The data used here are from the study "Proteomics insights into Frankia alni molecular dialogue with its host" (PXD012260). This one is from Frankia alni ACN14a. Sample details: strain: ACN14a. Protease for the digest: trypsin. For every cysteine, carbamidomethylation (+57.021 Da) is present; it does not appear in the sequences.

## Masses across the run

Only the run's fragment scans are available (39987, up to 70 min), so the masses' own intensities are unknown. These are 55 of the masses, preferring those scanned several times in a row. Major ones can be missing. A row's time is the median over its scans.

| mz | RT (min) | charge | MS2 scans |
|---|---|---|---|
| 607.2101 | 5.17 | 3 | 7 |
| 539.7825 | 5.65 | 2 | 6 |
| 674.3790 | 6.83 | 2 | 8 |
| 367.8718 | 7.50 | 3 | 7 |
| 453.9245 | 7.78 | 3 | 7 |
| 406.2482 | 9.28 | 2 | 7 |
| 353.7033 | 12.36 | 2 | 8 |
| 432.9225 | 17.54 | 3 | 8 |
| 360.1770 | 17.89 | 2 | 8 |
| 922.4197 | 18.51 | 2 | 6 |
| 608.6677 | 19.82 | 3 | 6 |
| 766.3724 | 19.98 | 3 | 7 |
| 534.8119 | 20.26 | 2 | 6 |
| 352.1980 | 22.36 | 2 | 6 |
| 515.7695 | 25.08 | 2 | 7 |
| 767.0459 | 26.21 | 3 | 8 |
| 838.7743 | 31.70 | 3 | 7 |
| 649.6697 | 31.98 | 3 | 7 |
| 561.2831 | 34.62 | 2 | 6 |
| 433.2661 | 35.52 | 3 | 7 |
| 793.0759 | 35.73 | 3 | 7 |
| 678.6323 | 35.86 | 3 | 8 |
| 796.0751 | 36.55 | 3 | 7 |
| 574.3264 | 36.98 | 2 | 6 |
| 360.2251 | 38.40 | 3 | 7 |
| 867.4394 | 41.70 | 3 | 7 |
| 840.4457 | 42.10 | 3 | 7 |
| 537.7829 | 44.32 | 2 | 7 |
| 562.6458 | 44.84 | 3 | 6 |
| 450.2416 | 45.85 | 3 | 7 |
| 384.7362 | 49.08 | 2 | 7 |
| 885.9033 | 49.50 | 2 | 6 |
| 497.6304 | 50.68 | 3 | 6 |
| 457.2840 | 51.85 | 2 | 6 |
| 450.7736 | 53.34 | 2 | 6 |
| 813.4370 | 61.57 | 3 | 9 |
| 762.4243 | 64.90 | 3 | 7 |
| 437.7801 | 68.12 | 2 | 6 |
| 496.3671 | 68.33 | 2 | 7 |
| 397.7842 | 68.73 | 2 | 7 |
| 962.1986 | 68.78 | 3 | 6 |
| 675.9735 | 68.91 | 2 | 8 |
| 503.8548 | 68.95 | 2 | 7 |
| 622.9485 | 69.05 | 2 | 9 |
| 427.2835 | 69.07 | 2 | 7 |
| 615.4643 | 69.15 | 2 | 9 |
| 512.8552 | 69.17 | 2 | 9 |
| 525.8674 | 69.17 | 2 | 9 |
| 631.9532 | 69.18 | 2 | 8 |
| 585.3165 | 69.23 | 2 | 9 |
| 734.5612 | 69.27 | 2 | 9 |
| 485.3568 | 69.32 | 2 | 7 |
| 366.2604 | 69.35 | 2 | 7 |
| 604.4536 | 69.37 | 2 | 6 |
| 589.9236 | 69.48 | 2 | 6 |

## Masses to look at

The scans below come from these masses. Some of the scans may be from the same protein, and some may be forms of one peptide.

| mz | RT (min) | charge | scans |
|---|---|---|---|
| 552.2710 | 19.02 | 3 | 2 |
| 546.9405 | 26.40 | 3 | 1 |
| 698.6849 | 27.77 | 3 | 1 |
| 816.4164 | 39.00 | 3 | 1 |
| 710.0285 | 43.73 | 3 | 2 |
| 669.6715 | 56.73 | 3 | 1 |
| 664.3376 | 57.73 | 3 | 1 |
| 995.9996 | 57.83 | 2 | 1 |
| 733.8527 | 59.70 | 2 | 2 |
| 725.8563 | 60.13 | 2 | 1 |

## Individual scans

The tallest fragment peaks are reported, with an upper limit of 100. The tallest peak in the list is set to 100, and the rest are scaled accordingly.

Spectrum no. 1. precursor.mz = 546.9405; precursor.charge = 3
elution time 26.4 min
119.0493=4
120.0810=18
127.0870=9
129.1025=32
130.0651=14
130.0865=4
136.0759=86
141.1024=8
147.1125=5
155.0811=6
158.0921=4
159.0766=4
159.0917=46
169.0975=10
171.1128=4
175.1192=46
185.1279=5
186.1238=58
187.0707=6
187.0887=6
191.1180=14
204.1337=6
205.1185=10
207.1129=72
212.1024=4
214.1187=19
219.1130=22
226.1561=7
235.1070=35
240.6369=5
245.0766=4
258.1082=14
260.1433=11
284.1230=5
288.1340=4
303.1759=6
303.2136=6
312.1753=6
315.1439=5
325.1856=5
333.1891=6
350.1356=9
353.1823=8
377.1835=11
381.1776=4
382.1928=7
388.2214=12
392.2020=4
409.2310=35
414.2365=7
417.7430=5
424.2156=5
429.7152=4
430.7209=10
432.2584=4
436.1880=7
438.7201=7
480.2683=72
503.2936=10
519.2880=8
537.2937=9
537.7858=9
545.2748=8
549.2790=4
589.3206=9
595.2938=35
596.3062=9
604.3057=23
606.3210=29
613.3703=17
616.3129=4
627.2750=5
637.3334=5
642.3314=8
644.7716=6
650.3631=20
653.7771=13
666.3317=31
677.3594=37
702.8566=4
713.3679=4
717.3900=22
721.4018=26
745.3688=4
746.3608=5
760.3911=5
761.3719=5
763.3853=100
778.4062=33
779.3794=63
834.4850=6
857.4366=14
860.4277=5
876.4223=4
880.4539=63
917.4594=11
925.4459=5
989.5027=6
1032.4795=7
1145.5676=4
Proposed peptide: YAMKLDGPPADAPHR, very strong, 99%
Peaks accounted for:
m/z 175.1192: y1
m/z 312.1753: y2
m/z 409.2310: y3
m/z 205.1185: y3++
m/z 480.2683: y4
m/z 240.6369: y4++
m/z 595.2938: y5
m/z 666.3317: y6
m/z 763.3853: y7
m/z 382.1928: y7++
m/z 860.4277: y8
m/z 430.7209: y8++
m/z 917.4594: y9
m/z 1032.4795: y10
m/z 1145.5676: y11
m/z 637.3334: y12++
m/z 702.8566: y13++
m/z 235.1070: b2
m/z 779.3794: b7
m/z 876.4223: b8
m/z 438.7201: b8++
m/z 158.0921: y1-NH3
m/z 392.2020: y3-NH3
m/z 745.3688: y7-H2O
m/z 746.3608: y7-NH3
m/z 589.3206: b5-H2O
m/z 761.3719: b7-H2O
m/z 429.7152: b8-H2O++
m/z 207.1129: a2
m/z 127.0870: int. GP-CO
m/z 141.1024: int. PA-CO
m/z 155.0811: int. GP
m/z 169.0975: int. PA
m/z 260.1433: int. MK
m/z 284.1230: int. PAD
m/z 381.1776: int. PPAD
m/z 414.2365: int. KLDG
m/z 136.0759: immonium Y
Probably mixed in: EGALAFAEKR, charge 2, m/z 546.30; its peaks: b2 187.0707, b3 258.1082, y2 303.2136, y3 432.2584, y4 503.2936, y5 650.3631, y6 721.4018, y7 834.4850

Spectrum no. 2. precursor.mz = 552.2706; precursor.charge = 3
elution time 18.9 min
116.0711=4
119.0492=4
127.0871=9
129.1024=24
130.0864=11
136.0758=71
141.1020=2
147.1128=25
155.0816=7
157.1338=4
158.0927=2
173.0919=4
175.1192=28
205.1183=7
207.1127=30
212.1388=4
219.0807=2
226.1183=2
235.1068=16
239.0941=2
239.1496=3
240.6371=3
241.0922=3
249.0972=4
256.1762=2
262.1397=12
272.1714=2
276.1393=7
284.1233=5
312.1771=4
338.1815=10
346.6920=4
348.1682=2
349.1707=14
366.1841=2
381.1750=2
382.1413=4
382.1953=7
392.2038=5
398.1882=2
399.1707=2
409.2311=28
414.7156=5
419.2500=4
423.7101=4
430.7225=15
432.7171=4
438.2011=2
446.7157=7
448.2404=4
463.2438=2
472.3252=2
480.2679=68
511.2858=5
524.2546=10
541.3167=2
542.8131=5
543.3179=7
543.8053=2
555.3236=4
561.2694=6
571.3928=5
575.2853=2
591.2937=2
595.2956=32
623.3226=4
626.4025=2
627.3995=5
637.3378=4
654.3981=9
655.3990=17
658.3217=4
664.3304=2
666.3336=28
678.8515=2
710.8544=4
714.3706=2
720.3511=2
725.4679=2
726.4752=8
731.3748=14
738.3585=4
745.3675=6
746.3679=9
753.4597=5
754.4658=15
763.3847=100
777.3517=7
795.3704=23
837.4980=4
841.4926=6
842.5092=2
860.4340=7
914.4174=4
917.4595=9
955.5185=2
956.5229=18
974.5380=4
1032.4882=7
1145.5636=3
Compared with scan 1, the neutral mass is about 15.99 Da heavier. Recurring here: that scan's y7, y7++, y8, y8++, y9, y10, y11 and y12++. Moved by the same mass, divided by the ion's charge: scan 1's b7 to 795.3704, b8++ to 446.7157, y13++ to 710.8544.
Proposed peptide: YAM[Oxidation]KLDGPPADAPHR, very strong, 99%
Peaks accounted for:
m/z 175.1192: y1
m/z 312.1771: y2
m/z 409.2311: y3
m/z 205.1183: y3++
m/z 480.2679: y4
m/z 240.6371: y4++
m/z 595.2956: y5
m/z 666.3336: y6
m/z 763.3847: y7
m/z 382.1953: y7++
m/z 860.4340: y8
m/z 430.7225: y8++
m/z 917.4595: y9
m/z 1032.4882: y10
m/z 1145.5636: y11
m/z 637.3378: y12++
m/z 710.8544: y13++
m/z 746.3679: y14++
m/z 235.1068: b2
m/z 382.1413: b3
m/z 623.3226: b5
m/z 738.3585: b6
m/z 795.3704: b7
m/z 398.1882: b7++
m/z 446.7157: b8++
m/z 158.0927: y1-NH3
m/z 392.2038: y3-NH3
m/z 463.2438: y4-NH3
m/z 745.3675: y7-H2O
m/z 678.8515: y13-CH4SO++
m/z 714.3706: y14-CH4SO++
m/z 731.3748: b7-CH4SO
m/z 777.3517: b7-H2O
m/z 438.2011: b8-NH3++
m/z 207.1127: a2
m/z 127.0871: int. GP-CO
m/z 155.0816: int. GP
m/z 219.0807: int. AM[Oxidation]
m/z 276.1393: int. M[Oxidation]K
m/z 284.1233: int. PAD
m/z 381.1750: int. PPAD
m/z 136.0758: immonium Y
Probably mixed in: VREGLVVSDK, charge 2, m/z 551.32; its peaks: y1 147.1128, b2 256.1762, y2 262.1397, y3 349.1707, y4 448.2404, b5 555.3236, b6 654.3981, b7 753.4597, b9 955.5185

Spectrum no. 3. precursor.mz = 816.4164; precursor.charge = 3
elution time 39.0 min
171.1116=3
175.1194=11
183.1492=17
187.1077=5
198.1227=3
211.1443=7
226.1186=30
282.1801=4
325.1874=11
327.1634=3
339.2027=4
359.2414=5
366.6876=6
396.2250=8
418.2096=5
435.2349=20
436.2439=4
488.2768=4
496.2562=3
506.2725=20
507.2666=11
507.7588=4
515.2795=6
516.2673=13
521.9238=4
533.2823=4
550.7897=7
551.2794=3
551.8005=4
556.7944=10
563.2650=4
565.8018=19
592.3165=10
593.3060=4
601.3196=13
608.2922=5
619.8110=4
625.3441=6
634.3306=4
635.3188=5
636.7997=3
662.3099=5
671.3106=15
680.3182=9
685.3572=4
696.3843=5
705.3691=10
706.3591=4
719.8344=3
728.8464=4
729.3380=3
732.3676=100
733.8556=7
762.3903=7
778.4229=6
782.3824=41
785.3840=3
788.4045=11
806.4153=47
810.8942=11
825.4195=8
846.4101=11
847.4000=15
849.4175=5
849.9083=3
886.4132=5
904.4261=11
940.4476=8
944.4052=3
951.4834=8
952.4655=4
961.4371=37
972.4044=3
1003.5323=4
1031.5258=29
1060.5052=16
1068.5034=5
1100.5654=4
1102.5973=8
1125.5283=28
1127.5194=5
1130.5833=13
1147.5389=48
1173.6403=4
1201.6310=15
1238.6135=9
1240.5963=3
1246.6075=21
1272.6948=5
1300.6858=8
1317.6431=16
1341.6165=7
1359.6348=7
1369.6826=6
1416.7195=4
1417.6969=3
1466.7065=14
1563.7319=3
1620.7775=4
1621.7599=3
Proposed peptide: YRNVTATPQVAVSVNDPEAPYR, very strong, 99%
Peaks accounted for:
m/z 175.1194: y1
m/z 435.2349: y3
m/z 506.2725: y4
m/z 635.3188: y5
m/z 732.3676: y6
m/z 366.6876: y6++
m/z 847.4000: y7
m/z 961.4371: y8
m/z 1060.5052: y9
m/z 1147.5389: y10
m/z 1246.6075: y11
m/z 1317.6431: y12
m/z 1416.7195: y13
m/z 533.2823: b4
m/z 634.3306: b5
m/z 705.3691: b6
m/z 806.4153: b7
m/z 1031.5258: b9
m/z 516.2673: b9++
m/z 565.8018: b10++
m/z 1201.6310: b11
m/z 601.3196: b11++
m/z 418.2096: y3-NH3
m/z 944.4052: y8-NH3
m/z 788.4045: b7-H2O
m/z 507.2666: b9-H2O++
m/z 507.7588: b9-NH3++
m/z 556.7944: b10-H2O++
m/z 592.3165: b11-H2O++
m/z 778.4229: a7
m/z 1003.5323: a9
m/z 1173.6403: a11
m/z 171.1116: int. VA
m/z 187.1077: int. VS
m/z 198.1227: int. PQ-CO
m/z 226.1186: int. PQ
m/z 325.1874: int. PQV
m/z 327.1634: int. TPQ
m/z 396.2250: int. PQVA

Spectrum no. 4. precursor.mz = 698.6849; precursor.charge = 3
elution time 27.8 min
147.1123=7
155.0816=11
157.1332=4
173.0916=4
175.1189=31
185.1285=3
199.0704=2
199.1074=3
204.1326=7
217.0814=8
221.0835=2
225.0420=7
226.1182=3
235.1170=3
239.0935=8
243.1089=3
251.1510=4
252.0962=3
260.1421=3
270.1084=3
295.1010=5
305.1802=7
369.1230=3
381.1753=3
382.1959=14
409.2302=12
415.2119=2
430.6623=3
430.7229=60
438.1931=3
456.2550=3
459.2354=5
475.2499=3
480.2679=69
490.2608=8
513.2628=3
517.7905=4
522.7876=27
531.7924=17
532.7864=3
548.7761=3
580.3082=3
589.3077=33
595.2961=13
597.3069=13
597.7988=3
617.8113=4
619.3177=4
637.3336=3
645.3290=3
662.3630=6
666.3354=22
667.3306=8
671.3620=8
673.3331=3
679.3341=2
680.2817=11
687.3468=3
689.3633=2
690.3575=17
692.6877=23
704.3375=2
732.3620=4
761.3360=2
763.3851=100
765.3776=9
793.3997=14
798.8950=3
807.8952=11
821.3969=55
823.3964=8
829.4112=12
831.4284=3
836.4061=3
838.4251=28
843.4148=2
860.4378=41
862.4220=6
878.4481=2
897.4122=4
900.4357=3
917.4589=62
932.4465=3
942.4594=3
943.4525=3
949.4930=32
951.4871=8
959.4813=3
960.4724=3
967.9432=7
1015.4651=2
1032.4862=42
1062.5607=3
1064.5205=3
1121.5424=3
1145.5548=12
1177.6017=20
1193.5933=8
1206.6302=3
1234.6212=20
Against scan 1, this peptide measures about 455.23 Da heavier. Shared peaks include that scan's y6, y7, y7++, y8, y8++, y9, y10 and y12++. Moved by the same mass: that scan's b7 to 1234.6212 (b11 here).
Proposed peptide: LADRYAMKLDGPPADAPHR, strong, 90%
Peaks accounted for:
m/z 175.1189: y1
m/z 409.2302: y3
m/z 480.2679: y4
m/z 595.2961: y5
m/z 666.3354: y6
m/z 763.3851: y7
m/z 382.1959: y7++
m/z 860.4378: y8
m/z 430.7229: y8++
m/z 917.4589: y9
m/z 459.2354: y9++
m/z 1032.4862: y10
m/z 637.3336: y12++
m/z 185.1285: b2
m/z 456.2550: b4
m/z 619.3177: b5
m/z 690.3575: b6
m/z 821.3969: b7
m/z 949.4930: b8
m/z 475.2499: b8++
m/z 531.7924: b9++
m/z 1177.6017: b10
m/z 589.3077: b10++
m/z 1234.6212: b11
m/z 617.8113: b11++
m/z 807.8952: b15++
m/z 843.4148: b16++
m/z 960.4724: b18++
m/z 900.4357: y9-NH3
m/z 1015.4651: y10-NH3
m/z 673.3331: b6-NH3
m/z 522.7876: b9-H2O++
m/z 798.8950: b15-H2O++
m/z 157.1332: a2
m/z 662.3630: a6
m/z 793.3997: a7
m/z 1206.6302: a11
m/z 692.6877: prec-H2O+++
m/z 155.0816: int. GP
m/z 235.1170: int. PH
m/z 260.1421: int. MK
m/z 270.1084: int. DGP
m/z 381.1753: int. PPAD

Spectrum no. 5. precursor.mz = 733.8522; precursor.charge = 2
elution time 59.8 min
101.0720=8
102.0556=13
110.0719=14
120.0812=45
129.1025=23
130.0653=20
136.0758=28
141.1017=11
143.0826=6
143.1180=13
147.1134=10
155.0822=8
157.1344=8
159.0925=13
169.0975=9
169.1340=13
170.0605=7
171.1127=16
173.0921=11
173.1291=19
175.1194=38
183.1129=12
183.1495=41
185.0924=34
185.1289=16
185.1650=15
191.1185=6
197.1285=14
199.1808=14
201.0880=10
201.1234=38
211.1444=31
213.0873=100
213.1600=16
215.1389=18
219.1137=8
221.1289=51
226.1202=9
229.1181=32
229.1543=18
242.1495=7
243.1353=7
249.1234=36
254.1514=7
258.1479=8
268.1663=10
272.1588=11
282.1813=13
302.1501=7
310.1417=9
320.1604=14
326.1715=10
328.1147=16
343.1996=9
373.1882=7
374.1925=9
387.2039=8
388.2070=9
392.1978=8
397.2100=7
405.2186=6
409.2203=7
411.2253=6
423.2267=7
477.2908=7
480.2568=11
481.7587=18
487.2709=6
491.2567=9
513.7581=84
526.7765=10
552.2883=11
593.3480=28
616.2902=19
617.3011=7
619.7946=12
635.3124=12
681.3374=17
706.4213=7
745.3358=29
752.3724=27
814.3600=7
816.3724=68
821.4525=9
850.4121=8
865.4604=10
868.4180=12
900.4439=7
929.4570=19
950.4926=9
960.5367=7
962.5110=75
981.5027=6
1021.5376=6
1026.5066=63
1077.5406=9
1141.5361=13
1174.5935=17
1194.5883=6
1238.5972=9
Proposed peptide: IDPDPLAEFFM[Oxidation]R, very strong, 99%
Peaks accounted for:
m/z 175.1194: y1
m/z 616.2902: y4
m/z 745.3358: y5
m/z 816.3724: y6
m/z 929.4570: y7
m/z 1026.5066: y8
m/z 513.7581: y8++
m/z 1141.5361: y9
m/z 1238.5972: y10
m/z 619.7946: y10++
m/z 229.1181: b2
m/z 326.1715: b3
m/z 681.3374: y5-CH4SO
m/z 752.3724: y6-CH4SO
m/z 865.4604: y7-CH4SO
m/z 962.5110: y8-CH4SO
m/z 481.7587: y8-CH4SO++
m/z 1077.5406: y9-CH4SO
m/z 1174.5935: y10-CH4SO
m/z 201.1234: a2
m/z 282.1813: int. PLA
m/z 310.1417: int. PDP
m/z 328.1147: int. DPD
m/z 397.2100: int. DPLA
m/z 411.2253: int. PLAE
m/z 423.2267: int. PDPL
m/z 102.0556: immonium E
m/z 120.0812: immonium F

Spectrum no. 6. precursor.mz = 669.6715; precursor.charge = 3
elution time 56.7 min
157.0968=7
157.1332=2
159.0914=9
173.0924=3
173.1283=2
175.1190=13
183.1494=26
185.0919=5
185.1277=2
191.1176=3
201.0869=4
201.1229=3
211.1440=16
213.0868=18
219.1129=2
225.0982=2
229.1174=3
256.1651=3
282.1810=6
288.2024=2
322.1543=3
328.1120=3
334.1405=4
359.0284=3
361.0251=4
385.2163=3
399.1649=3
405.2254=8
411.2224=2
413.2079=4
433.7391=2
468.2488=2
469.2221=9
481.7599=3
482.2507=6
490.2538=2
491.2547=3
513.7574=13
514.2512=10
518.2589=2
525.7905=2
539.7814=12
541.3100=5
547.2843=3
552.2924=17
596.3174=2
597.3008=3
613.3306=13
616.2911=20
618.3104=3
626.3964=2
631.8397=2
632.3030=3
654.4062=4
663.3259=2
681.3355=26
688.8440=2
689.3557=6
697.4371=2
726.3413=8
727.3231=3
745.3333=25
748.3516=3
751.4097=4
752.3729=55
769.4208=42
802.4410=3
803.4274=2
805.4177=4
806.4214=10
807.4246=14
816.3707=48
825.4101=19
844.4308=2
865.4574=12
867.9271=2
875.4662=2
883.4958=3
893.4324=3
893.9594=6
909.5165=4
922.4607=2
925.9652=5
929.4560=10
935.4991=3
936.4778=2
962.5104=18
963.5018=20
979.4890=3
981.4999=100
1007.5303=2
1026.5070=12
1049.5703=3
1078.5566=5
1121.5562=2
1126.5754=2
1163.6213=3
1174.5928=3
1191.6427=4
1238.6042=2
Relative to scan 5, this peptide measures about 540.30 Da heavier. Shared peaks include that scan's y1, y4, y5, y6, y7, y8 and y8++. Moved by the same mass: scan 5's b2 to 769.4208 (b7 here).
Proposed peptide: GVVERIDPDPLAEFFM[Oxidation]R, very strong, 99%
Peaks accounted for:
m/z 175.1190: y1
m/z 322.1543: y2
m/z 469.2221: y3
m/z 616.2911: y4
m/z 745.3333: y5
m/z 816.3707: y6
m/z 929.4560: y7
m/z 1026.5070: y8
m/z 513.7574: y8++
m/z 925.9652: y15++
m/z 157.0968: b2
m/z 256.1651: b3
m/z 541.3100: b5
m/z 769.4208: b7
m/z 385.2163: b7++
m/z 433.7391: b8++
m/z 981.4999: b9
m/z 491.2547: b9++
m/z 1078.5566: b10
m/z 539.7814: b10++
m/z 1191.6427: b11
m/z 596.3174: b11++
m/z 631.8397: b12++
m/z 405.2254: y3-CH4SO
m/z 552.2924: y4-CH4SO
m/z 681.3355: y5-CH4SO
m/z 727.3231: y5-H2O
m/z 752.3729: y6-CH4SO
m/z 865.4574: y7-CH4SO
m/z 962.5104: y8-CH4SO
m/z 481.7599: y8-CH4SO++
m/z 1174.5928: y10-CH4SO
m/z 893.9594: y15-CH4SO++
m/z 751.4097: b7-H2O
m/z 482.2507: b9-H2O++
m/z 157.1332: int. LA-CO
m/z 173.0924: int. AE-CO
m/z 183.1494: int. PL-CO
m/z 185.0919: int. DP-CO
m/z 185.1277: int. LA
m/z 201.0869: int. AE
m/z 201.1229: int. VE-CO
m/z 211.1440: int. PL
m/z 213.0868: int. DP
m/z 229.1174: int. VE
m/z 282.1810: int. PLA
m/z 328.1120: int. DPD
m/z 411.2224: int. PLAE

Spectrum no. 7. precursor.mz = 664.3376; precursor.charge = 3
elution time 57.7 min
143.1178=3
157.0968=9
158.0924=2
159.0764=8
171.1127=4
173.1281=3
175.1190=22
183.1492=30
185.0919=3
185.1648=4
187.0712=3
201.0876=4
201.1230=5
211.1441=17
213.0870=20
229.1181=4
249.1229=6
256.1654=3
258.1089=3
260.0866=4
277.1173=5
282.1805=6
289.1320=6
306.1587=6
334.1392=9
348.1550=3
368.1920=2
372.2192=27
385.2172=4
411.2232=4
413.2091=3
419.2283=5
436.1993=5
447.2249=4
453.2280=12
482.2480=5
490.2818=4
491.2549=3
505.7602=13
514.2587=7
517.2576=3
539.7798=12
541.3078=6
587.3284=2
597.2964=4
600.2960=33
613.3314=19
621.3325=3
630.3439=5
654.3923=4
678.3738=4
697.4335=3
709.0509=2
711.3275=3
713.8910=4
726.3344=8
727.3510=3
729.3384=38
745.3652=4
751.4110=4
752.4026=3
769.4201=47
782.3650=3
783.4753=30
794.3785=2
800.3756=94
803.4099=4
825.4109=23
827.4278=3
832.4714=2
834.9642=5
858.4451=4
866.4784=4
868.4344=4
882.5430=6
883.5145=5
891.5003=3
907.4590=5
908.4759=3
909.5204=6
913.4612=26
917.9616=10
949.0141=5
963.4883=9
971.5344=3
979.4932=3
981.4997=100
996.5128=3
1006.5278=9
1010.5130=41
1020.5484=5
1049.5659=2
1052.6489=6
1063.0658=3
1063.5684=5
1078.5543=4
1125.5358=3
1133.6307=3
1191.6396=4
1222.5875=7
Against scan 6, this peptide measures about 16.00 Da lighter. Recurring here: that scan's b7, b7++, b9, b9++, b10, b10++, b11 and y1. Shifted by that mass: scan 6's y2 to 306.1587, y3 to 453.2280, y4 to 600.2960, y5 to 729.3384, y6 to 800.3756.
Proposed peptide: GVVERIDPDPLAEFFMR, very strong, 99%
Peaks accounted for:
m/z 175.1190: y1
m/z 306.1587: y2
m/z 453.2280: y3
m/z 600.2960: y4
m/z 729.3384: y5
m/z 800.3756: y6
m/z 913.4612: y7
m/z 1010.5130: y8
m/z 505.7602: y8++
m/z 1125.5358: y9
m/z 1222.5875: y10
m/z 868.4344: y14++
m/z 917.9616: y15++
m/z 157.0968: b2
m/z 256.1654: b3
m/z 541.3078: b5
m/z 654.3923: b6
m/z 769.4201: b7
m/z 385.2172: b7++
m/z 866.4784: b8
m/z 981.4997: b9
m/z 491.2549: b9++
m/z 1078.5543: b10
m/z 539.7798: b10++
m/z 1191.6396: b11
m/z 158.0924: y1-NH3
m/z 289.1320: y2-NH3
m/z 436.1993: y3-NH3
m/z 711.3275: y5-H2O
m/z 782.3650: y6-H2O
m/z 751.4110: b7-H2O
m/z 963.4883: b9-H2O
m/z 482.2480: b9-H2O++
m/z 183.1492: int. PL-CO
m/z 185.0919: int. DP-CO
m/z 201.0876: int. AE
m/z 201.1230: int. VE-CO
m/z 211.1441: int. PL
m/z 213.0870: int. DP
m/z 229.1181: int. VE
m/z 249.1229: int. EF-CO
m/z 277.1173: int. EF
m/z 282.1805: int. PLA
m/z 348.1550: int. AEF
m/z 411.2232: int. PLAE
m/z 514.2587: int. ERID

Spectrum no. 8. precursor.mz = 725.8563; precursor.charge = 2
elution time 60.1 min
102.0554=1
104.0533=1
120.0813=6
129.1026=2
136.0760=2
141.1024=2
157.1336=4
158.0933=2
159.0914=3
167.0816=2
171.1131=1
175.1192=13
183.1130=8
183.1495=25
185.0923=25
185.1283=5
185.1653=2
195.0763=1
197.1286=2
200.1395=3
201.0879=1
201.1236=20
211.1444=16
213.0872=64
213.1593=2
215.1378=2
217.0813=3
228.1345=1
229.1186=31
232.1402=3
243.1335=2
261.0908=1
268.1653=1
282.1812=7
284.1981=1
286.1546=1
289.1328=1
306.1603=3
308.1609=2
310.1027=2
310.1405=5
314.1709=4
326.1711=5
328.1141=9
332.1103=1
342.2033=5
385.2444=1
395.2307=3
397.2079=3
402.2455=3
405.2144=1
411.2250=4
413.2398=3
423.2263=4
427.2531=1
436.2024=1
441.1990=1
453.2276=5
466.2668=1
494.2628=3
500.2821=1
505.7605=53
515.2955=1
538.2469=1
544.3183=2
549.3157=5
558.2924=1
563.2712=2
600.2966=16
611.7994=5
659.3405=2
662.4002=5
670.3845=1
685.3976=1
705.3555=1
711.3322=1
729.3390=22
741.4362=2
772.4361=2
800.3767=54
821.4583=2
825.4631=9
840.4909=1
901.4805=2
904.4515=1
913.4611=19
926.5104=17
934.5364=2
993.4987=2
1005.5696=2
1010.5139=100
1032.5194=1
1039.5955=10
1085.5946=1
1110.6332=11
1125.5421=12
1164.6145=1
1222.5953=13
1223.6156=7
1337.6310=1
Against scan 5, the neutral mass is about 15.99 Da lighter. Recurring here: scan 5's b2, b3 and y1. Moved by the same mass: that scan's y4 to 600.2966, y5 to 729.3390, y6 to 800.3767, y7 to 913.4611, y8 to 1010.5139.
Proposed peptide: IDPDPLAEFFMR, very strong, 99%
Peaks accounted for:
m/z 175.1192: y1
m/z 306.1603: y2
m/z 453.2276: y3
m/z 600.2966: y4
m/z 729.3390: y5
m/z 800.3767: y6
m/z 913.4611: y7
m/z 1010.5139: y8
m/z 505.7605: y8++
m/z 1125.5421: y9
m/z 563.2712: y9++
m/z 1222.5953: y10
m/z 611.7994: y10++
m/z 1337.6310: y11
m/z 229.1186: b2
m/z 326.1711: b3
m/z 441.1990: b4
m/z 538.2469: b5
m/z 158.0933: y1-NH3
m/z 289.1328: y2-NH3
m/z 436.2024: y3-NH3
m/z 711.3322: y5-H2O
m/z 308.1609: b3-H2O
m/z 201.1236: a2
m/z 157.1336: int. LA-CO
m/z 183.1495: int. PL-CO
m/z 185.0923: int. DP-CO
m/z 185.1283: int. LA
m/z 201.0879: int. AE
m/z 211.1444: int. PL
m/z 213.0872: int. DP
m/z 282.1812: int. PLA
m/z 310.1405: int. PDP
m/z 314.1709: int. LAE
m/z 328.1141: int. DPD
m/z 397.2079: int. DPLA
m/z 411.2250: int. PLAE
m/z 423.2263: int. PDPL
m/z 494.2628: int. PDPLA
m/z 558.2924: int. PLAEF
m/z 102.0554: immonium E
m/z 104.0533: immonium M
m/z 120.0813: immonium F

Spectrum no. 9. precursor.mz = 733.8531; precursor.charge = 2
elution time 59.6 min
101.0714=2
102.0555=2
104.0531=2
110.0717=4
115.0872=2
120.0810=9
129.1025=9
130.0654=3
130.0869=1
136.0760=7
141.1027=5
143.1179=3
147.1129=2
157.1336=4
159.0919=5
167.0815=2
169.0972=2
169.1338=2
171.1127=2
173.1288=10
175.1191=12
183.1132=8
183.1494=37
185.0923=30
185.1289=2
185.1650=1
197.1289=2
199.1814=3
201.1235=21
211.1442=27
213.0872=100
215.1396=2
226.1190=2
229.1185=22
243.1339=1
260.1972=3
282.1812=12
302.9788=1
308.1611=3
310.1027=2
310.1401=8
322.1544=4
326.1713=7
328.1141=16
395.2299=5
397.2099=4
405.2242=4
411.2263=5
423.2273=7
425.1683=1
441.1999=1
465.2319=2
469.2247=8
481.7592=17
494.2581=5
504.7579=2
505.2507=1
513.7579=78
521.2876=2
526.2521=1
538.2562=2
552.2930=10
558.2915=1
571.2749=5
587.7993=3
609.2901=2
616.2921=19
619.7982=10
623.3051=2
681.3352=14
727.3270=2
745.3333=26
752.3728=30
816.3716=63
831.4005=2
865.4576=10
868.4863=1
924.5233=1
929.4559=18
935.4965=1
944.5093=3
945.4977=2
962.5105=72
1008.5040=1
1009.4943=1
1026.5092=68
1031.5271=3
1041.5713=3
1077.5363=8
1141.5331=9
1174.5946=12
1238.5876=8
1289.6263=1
The same precursor as scan 5 and at about the same time. Shared peaks include that scan's y5, y6, y7, y8, y8++, y9, y10 and y10++.
Proposed peptide: IDPDPLAEFFM[Oxidation]R, very strong, 99%
Peaks accounted for:
m/z 175.1191: y1
m/z 322.1544: y2
m/z 469.2247: y3
m/z 616.2921: y4
m/z 745.3333: y5
m/z 816.3716: y6
m/z 929.4559: y7
m/z 465.2319: y7++
m/z 1026.5092: y8
m/z 513.7579: y8++
m/z 1141.5331: y9
m/z 571.2749: y9++
m/z 1238.5876: y10
m/z 619.7982: y10++
m/z 229.1185: b2
m/z 326.1713: b3
m/z 441.1999: b4
m/z 538.2562: b5
m/z 405.2242: y3-CH4SO
m/z 552.2930: y4-CH4SO
m/z 681.3352: y5-CH4SO
m/z 727.3270: y5-H2O
m/z 752.3728: y6-CH4SO
m/z 865.4576: y7-CH4SO
m/z 962.5105: y8-CH4SO
m/z 1008.5040: y8-H2O
m/z 481.7592: y8-CH4SO++
m/z 504.7579: y8-H2O++
m/z 1077.5363: y9-CH4SO
m/z 1174.5946: y10-CH4SO
m/z 587.7993: y10-CH4SO++
m/z 308.1611: b3-H2O
m/z 201.1235: a2
m/z 157.1336: int. LA-CO
m/z 183.1494: int. PL-CO
m/z 185.0923: int. DP-CO
m/z 185.1289: int. LA
m/z 211.1442: int. PL
m/z 213.0872: int. DP
m/z 282.1812: int. PLA
m/z 310.1401: int. PDP
m/z 328.1141: int. DPD
m/z 397.2099: int. DPLA
m/z 411.2263: int. PLAE
m/z 423.2273: int. PDPL
m/z 425.1683: int. DPDP
m/z 494.2581: int. PDPLA
m/z 558.2915: int. PLAEF
m/z 623.3051: int. PDPLAE
m/z 102.0555: immonium E
m/z 104.0531: immonium M
m/z 120.0810: immonium F

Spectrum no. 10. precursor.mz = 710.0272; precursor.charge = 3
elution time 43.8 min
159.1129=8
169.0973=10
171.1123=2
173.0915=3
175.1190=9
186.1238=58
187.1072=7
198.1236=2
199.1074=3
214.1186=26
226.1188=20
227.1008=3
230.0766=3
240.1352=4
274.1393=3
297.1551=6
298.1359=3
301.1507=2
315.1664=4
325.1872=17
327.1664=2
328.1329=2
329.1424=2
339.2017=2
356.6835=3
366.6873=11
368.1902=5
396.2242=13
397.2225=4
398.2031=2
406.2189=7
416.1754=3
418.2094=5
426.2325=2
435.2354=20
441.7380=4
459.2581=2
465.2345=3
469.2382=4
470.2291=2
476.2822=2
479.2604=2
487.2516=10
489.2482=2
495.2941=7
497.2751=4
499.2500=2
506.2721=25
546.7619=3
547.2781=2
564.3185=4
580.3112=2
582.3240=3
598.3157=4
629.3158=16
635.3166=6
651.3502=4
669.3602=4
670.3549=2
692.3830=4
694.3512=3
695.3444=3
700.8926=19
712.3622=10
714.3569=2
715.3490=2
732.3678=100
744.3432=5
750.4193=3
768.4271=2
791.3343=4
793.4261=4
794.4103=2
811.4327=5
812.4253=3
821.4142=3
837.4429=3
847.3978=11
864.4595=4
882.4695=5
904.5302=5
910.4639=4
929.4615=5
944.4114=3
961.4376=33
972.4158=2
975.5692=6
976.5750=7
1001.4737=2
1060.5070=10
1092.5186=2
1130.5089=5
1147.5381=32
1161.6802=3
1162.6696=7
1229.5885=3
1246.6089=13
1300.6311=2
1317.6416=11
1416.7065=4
Relative to scan 3, this peptide measures about 319.17 Da lighter. Shared peaks include that scan's y6++, y7, y8, y9, y10, y11, y12 and y13. Shifted by that mass: that scan's b4 to 214.1186 (b2 here), b5 to 315.1664 (b3 here), b7 to 487.2516 (b5 here), b9 to 712.3622 (b7 here), b11 to 882.4695 (b9 here).
Proposed peptide: NVTATPQVAVSVNDPEAPYR, very strong, 99%
Peaks accounted for:
m/z 175.1190: y1
m/z 435.2354: y3
m/z 506.2721: y4
m/z 635.3166: y5
m/z 732.3678: y6
m/z 366.6873: y6++
m/z 847.3978: y7
m/z 961.4376: y8
m/z 1060.5070: y9
m/z 1147.5381: y10
m/z 1246.6089: y11
m/z 1317.6416: y12
m/z 1416.7065: y13
m/z 821.4142: y15++
m/z 214.1186: b2
m/z 315.1664: b3
m/z 487.2516: b5
m/z 712.3622: b7
m/z 811.4327: b8
m/z 882.4695: b9
m/z 418.2094: y3-NH3
m/z 489.2482: y4-NH3
m/z 714.3569: y6-H2O
m/z 944.4114: y8-NH3
m/z 1130.5089: y10-NH3
m/z 1229.5885: y11-NH3
m/z 297.1551: b3-H2O
m/z 368.1902: b4-H2O
m/z 469.2382: b5-H2O
m/z 470.2291: b5-NH3
m/z 694.3512: b7-H2O
m/z 793.4261: b8-H2O
m/z 794.4103: b8-NH3
m/z 864.4595: b9-H2O
m/z 186.1238: a2
m/z 459.2581: a5
m/z 159.1129: int. VS-CO
m/z 169.0973: int. AP
m/z 171.1123: int. VA
m/z 173.0915: int. TA
m/z 187.1072: int. VS
m/z 198.1236: int. PQ-CO
m/z 199.1074: int. TP
m/z 226.1188: int. PQ
m/z 227.1008: int. PE
m/z 230.0766: int. ND
m/z 274.1393: int. TAT
m/z 301.1507: int. SVN
m/z 325.1872: int. PQV
m/z 327.1664: int. TPQ
m/z 396.2242: int. PQVA
m/z 398.2031: int. ATPQ
m/z 416.1754: int. SVND
m/z 426.2325: int. TPQV
m/z 495.2941: int. PQVAV
m/z 582.3240: int. PQVAVS

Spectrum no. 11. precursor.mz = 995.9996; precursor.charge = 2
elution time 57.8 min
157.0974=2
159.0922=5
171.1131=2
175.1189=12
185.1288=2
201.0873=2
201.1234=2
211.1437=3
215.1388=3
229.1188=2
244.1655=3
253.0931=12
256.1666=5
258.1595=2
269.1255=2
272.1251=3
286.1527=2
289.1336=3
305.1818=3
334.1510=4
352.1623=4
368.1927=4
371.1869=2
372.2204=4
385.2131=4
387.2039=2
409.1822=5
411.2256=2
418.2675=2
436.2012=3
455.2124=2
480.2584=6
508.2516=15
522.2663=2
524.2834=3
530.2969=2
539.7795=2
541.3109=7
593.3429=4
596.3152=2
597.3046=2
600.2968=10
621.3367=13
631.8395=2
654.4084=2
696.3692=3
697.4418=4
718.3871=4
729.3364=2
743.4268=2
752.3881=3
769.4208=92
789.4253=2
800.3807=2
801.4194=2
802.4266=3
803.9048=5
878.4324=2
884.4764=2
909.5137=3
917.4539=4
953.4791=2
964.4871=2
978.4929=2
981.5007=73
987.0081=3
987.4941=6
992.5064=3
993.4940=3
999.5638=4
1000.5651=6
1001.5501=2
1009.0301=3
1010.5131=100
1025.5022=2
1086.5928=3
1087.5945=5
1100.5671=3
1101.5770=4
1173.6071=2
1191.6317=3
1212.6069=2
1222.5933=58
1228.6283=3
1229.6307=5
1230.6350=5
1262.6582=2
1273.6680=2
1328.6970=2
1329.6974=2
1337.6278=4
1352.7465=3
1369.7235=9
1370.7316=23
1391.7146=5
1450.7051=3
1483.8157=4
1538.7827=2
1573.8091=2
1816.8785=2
Same neutral mass as scan 7, at another charge and at about the same time. Recurring here: scan 7's b10++, b11, y1, y4, y5, y6, y8 and y10.
Proposed peptide: GVVERIDPDPLAEFFMR, strong, 90%
Peaks accounted for:
m/z 175.1189: y1
m/z 600.2968: y4
m/z 729.3364: y5
m/z 800.3807: y6
m/z 1010.5131: y8
m/z 1222.5933: y10
m/z 1337.6278: y11
m/z 1450.7051: y12
m/z 803.9048: y13++
m/z 157.0974: b2
m/z 256.1666: b3
m/z 385.2131: b4
m/z 541.3109: b5
m/z 769.4208: b7
m/z 981.5007: b9
m/z 539.7795: b10++
m/z 1191.6317: b11
m/z 596.3152: b11++
m/z 1262.6582: b12
m/z 631.8395: b12++
m/z 1391.7146: b13
m/z 696.3692: b13++
m/z 1538.7827: b14
m/z 1816.8785: b16
m/z 289.1336: y2-NH3
m/z 436.2012: y3-NH3
m/z 992.5064: y8-H2O
m/z 993.4940: y8-NH3
m/z 524.2834: b5-NH3
m/z 752.3881: b7-NH3
m/z 964.4871: b9-NH3
m/z 987.0081: prec-H2O++
m/z 987.4941: prec-NH3++
m/z 185.1288: int. LA
m/z 201.0873: int. AE
m/z 201.1234: int. VE-CO
m/z 211.1437: int. PL
m/z 229.1188: int. VE
m/z 286.1527: int. ER
m/z 411.2256: int. PLAE

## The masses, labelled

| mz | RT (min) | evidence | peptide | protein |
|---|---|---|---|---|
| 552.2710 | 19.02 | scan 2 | YAM[Oxidation]KLDGPPADAPHR | Pyridoxamine 5'-phosphate oxidase N-terminal domain-containing protein (Q0RQA2) |
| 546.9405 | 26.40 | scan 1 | YAMKLDGPPADAPHR | Pyridoxamine 5'-phosphate oxidase N-terminal domain-containing protein (Q0RQA2) |
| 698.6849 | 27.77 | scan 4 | LADRYAMKLDGPPADAPHR | Pyridoxamine 5'-phosphate oxidase N-terminal domain-containing protein (Q0RQA2) |
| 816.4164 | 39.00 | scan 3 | YRNVTATPQVAVSVNDPEAPYR | Pyridoxamine 5'-phosphate oxidase N-terminal domain-containing protein (Q0RQA2) |
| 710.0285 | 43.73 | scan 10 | NVTATPQVAVSVNDPEAPYR | Pyridoxamine 5'-phosphate oxidase N-terminal domain-containing protein (Q0RQA2) |
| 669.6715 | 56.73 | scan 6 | GVVERIDPDPLAEFFM[Oxidation]R | Pyridoxamine 5'-phosphate oxidase N-terminal domain-containing protein (Q0RQA2) |
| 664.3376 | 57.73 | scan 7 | GVVERIDPDPLAEFFMR | Pyridoxamine 5'-phosphate oxidase N-terminal domain-containing protein (Q0RQA2) |
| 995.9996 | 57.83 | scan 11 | GVVERIDPDPLAEFFMR | Pyridoxamine 5'-phosphate oxidase N-terminal domain-containing protein (Q0RQA2) |
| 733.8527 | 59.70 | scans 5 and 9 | IDPDPLAEFFM[Oxidation]R | Pyridoxamine 5'-phosphate oxidase N-terminal domain-containing protein (Q0RQA2) |
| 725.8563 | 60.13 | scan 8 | IDPDPLAEFFMR | Pyridoxamine 5'-phosphate oxidase N-terminal domain-containing protein (Q0RQA2) |

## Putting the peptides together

- Scans 1, 2, 3, 4, 5, 6, 7, 8, 9, 10 and 11: 6 peptides of Pyridoxamine 5'-phosphate oxidase N-terminal domain-containing protein (FRAAL1619, Q0RQA2). These scans cover residues 54-75 and 81-116 of its 129 residues.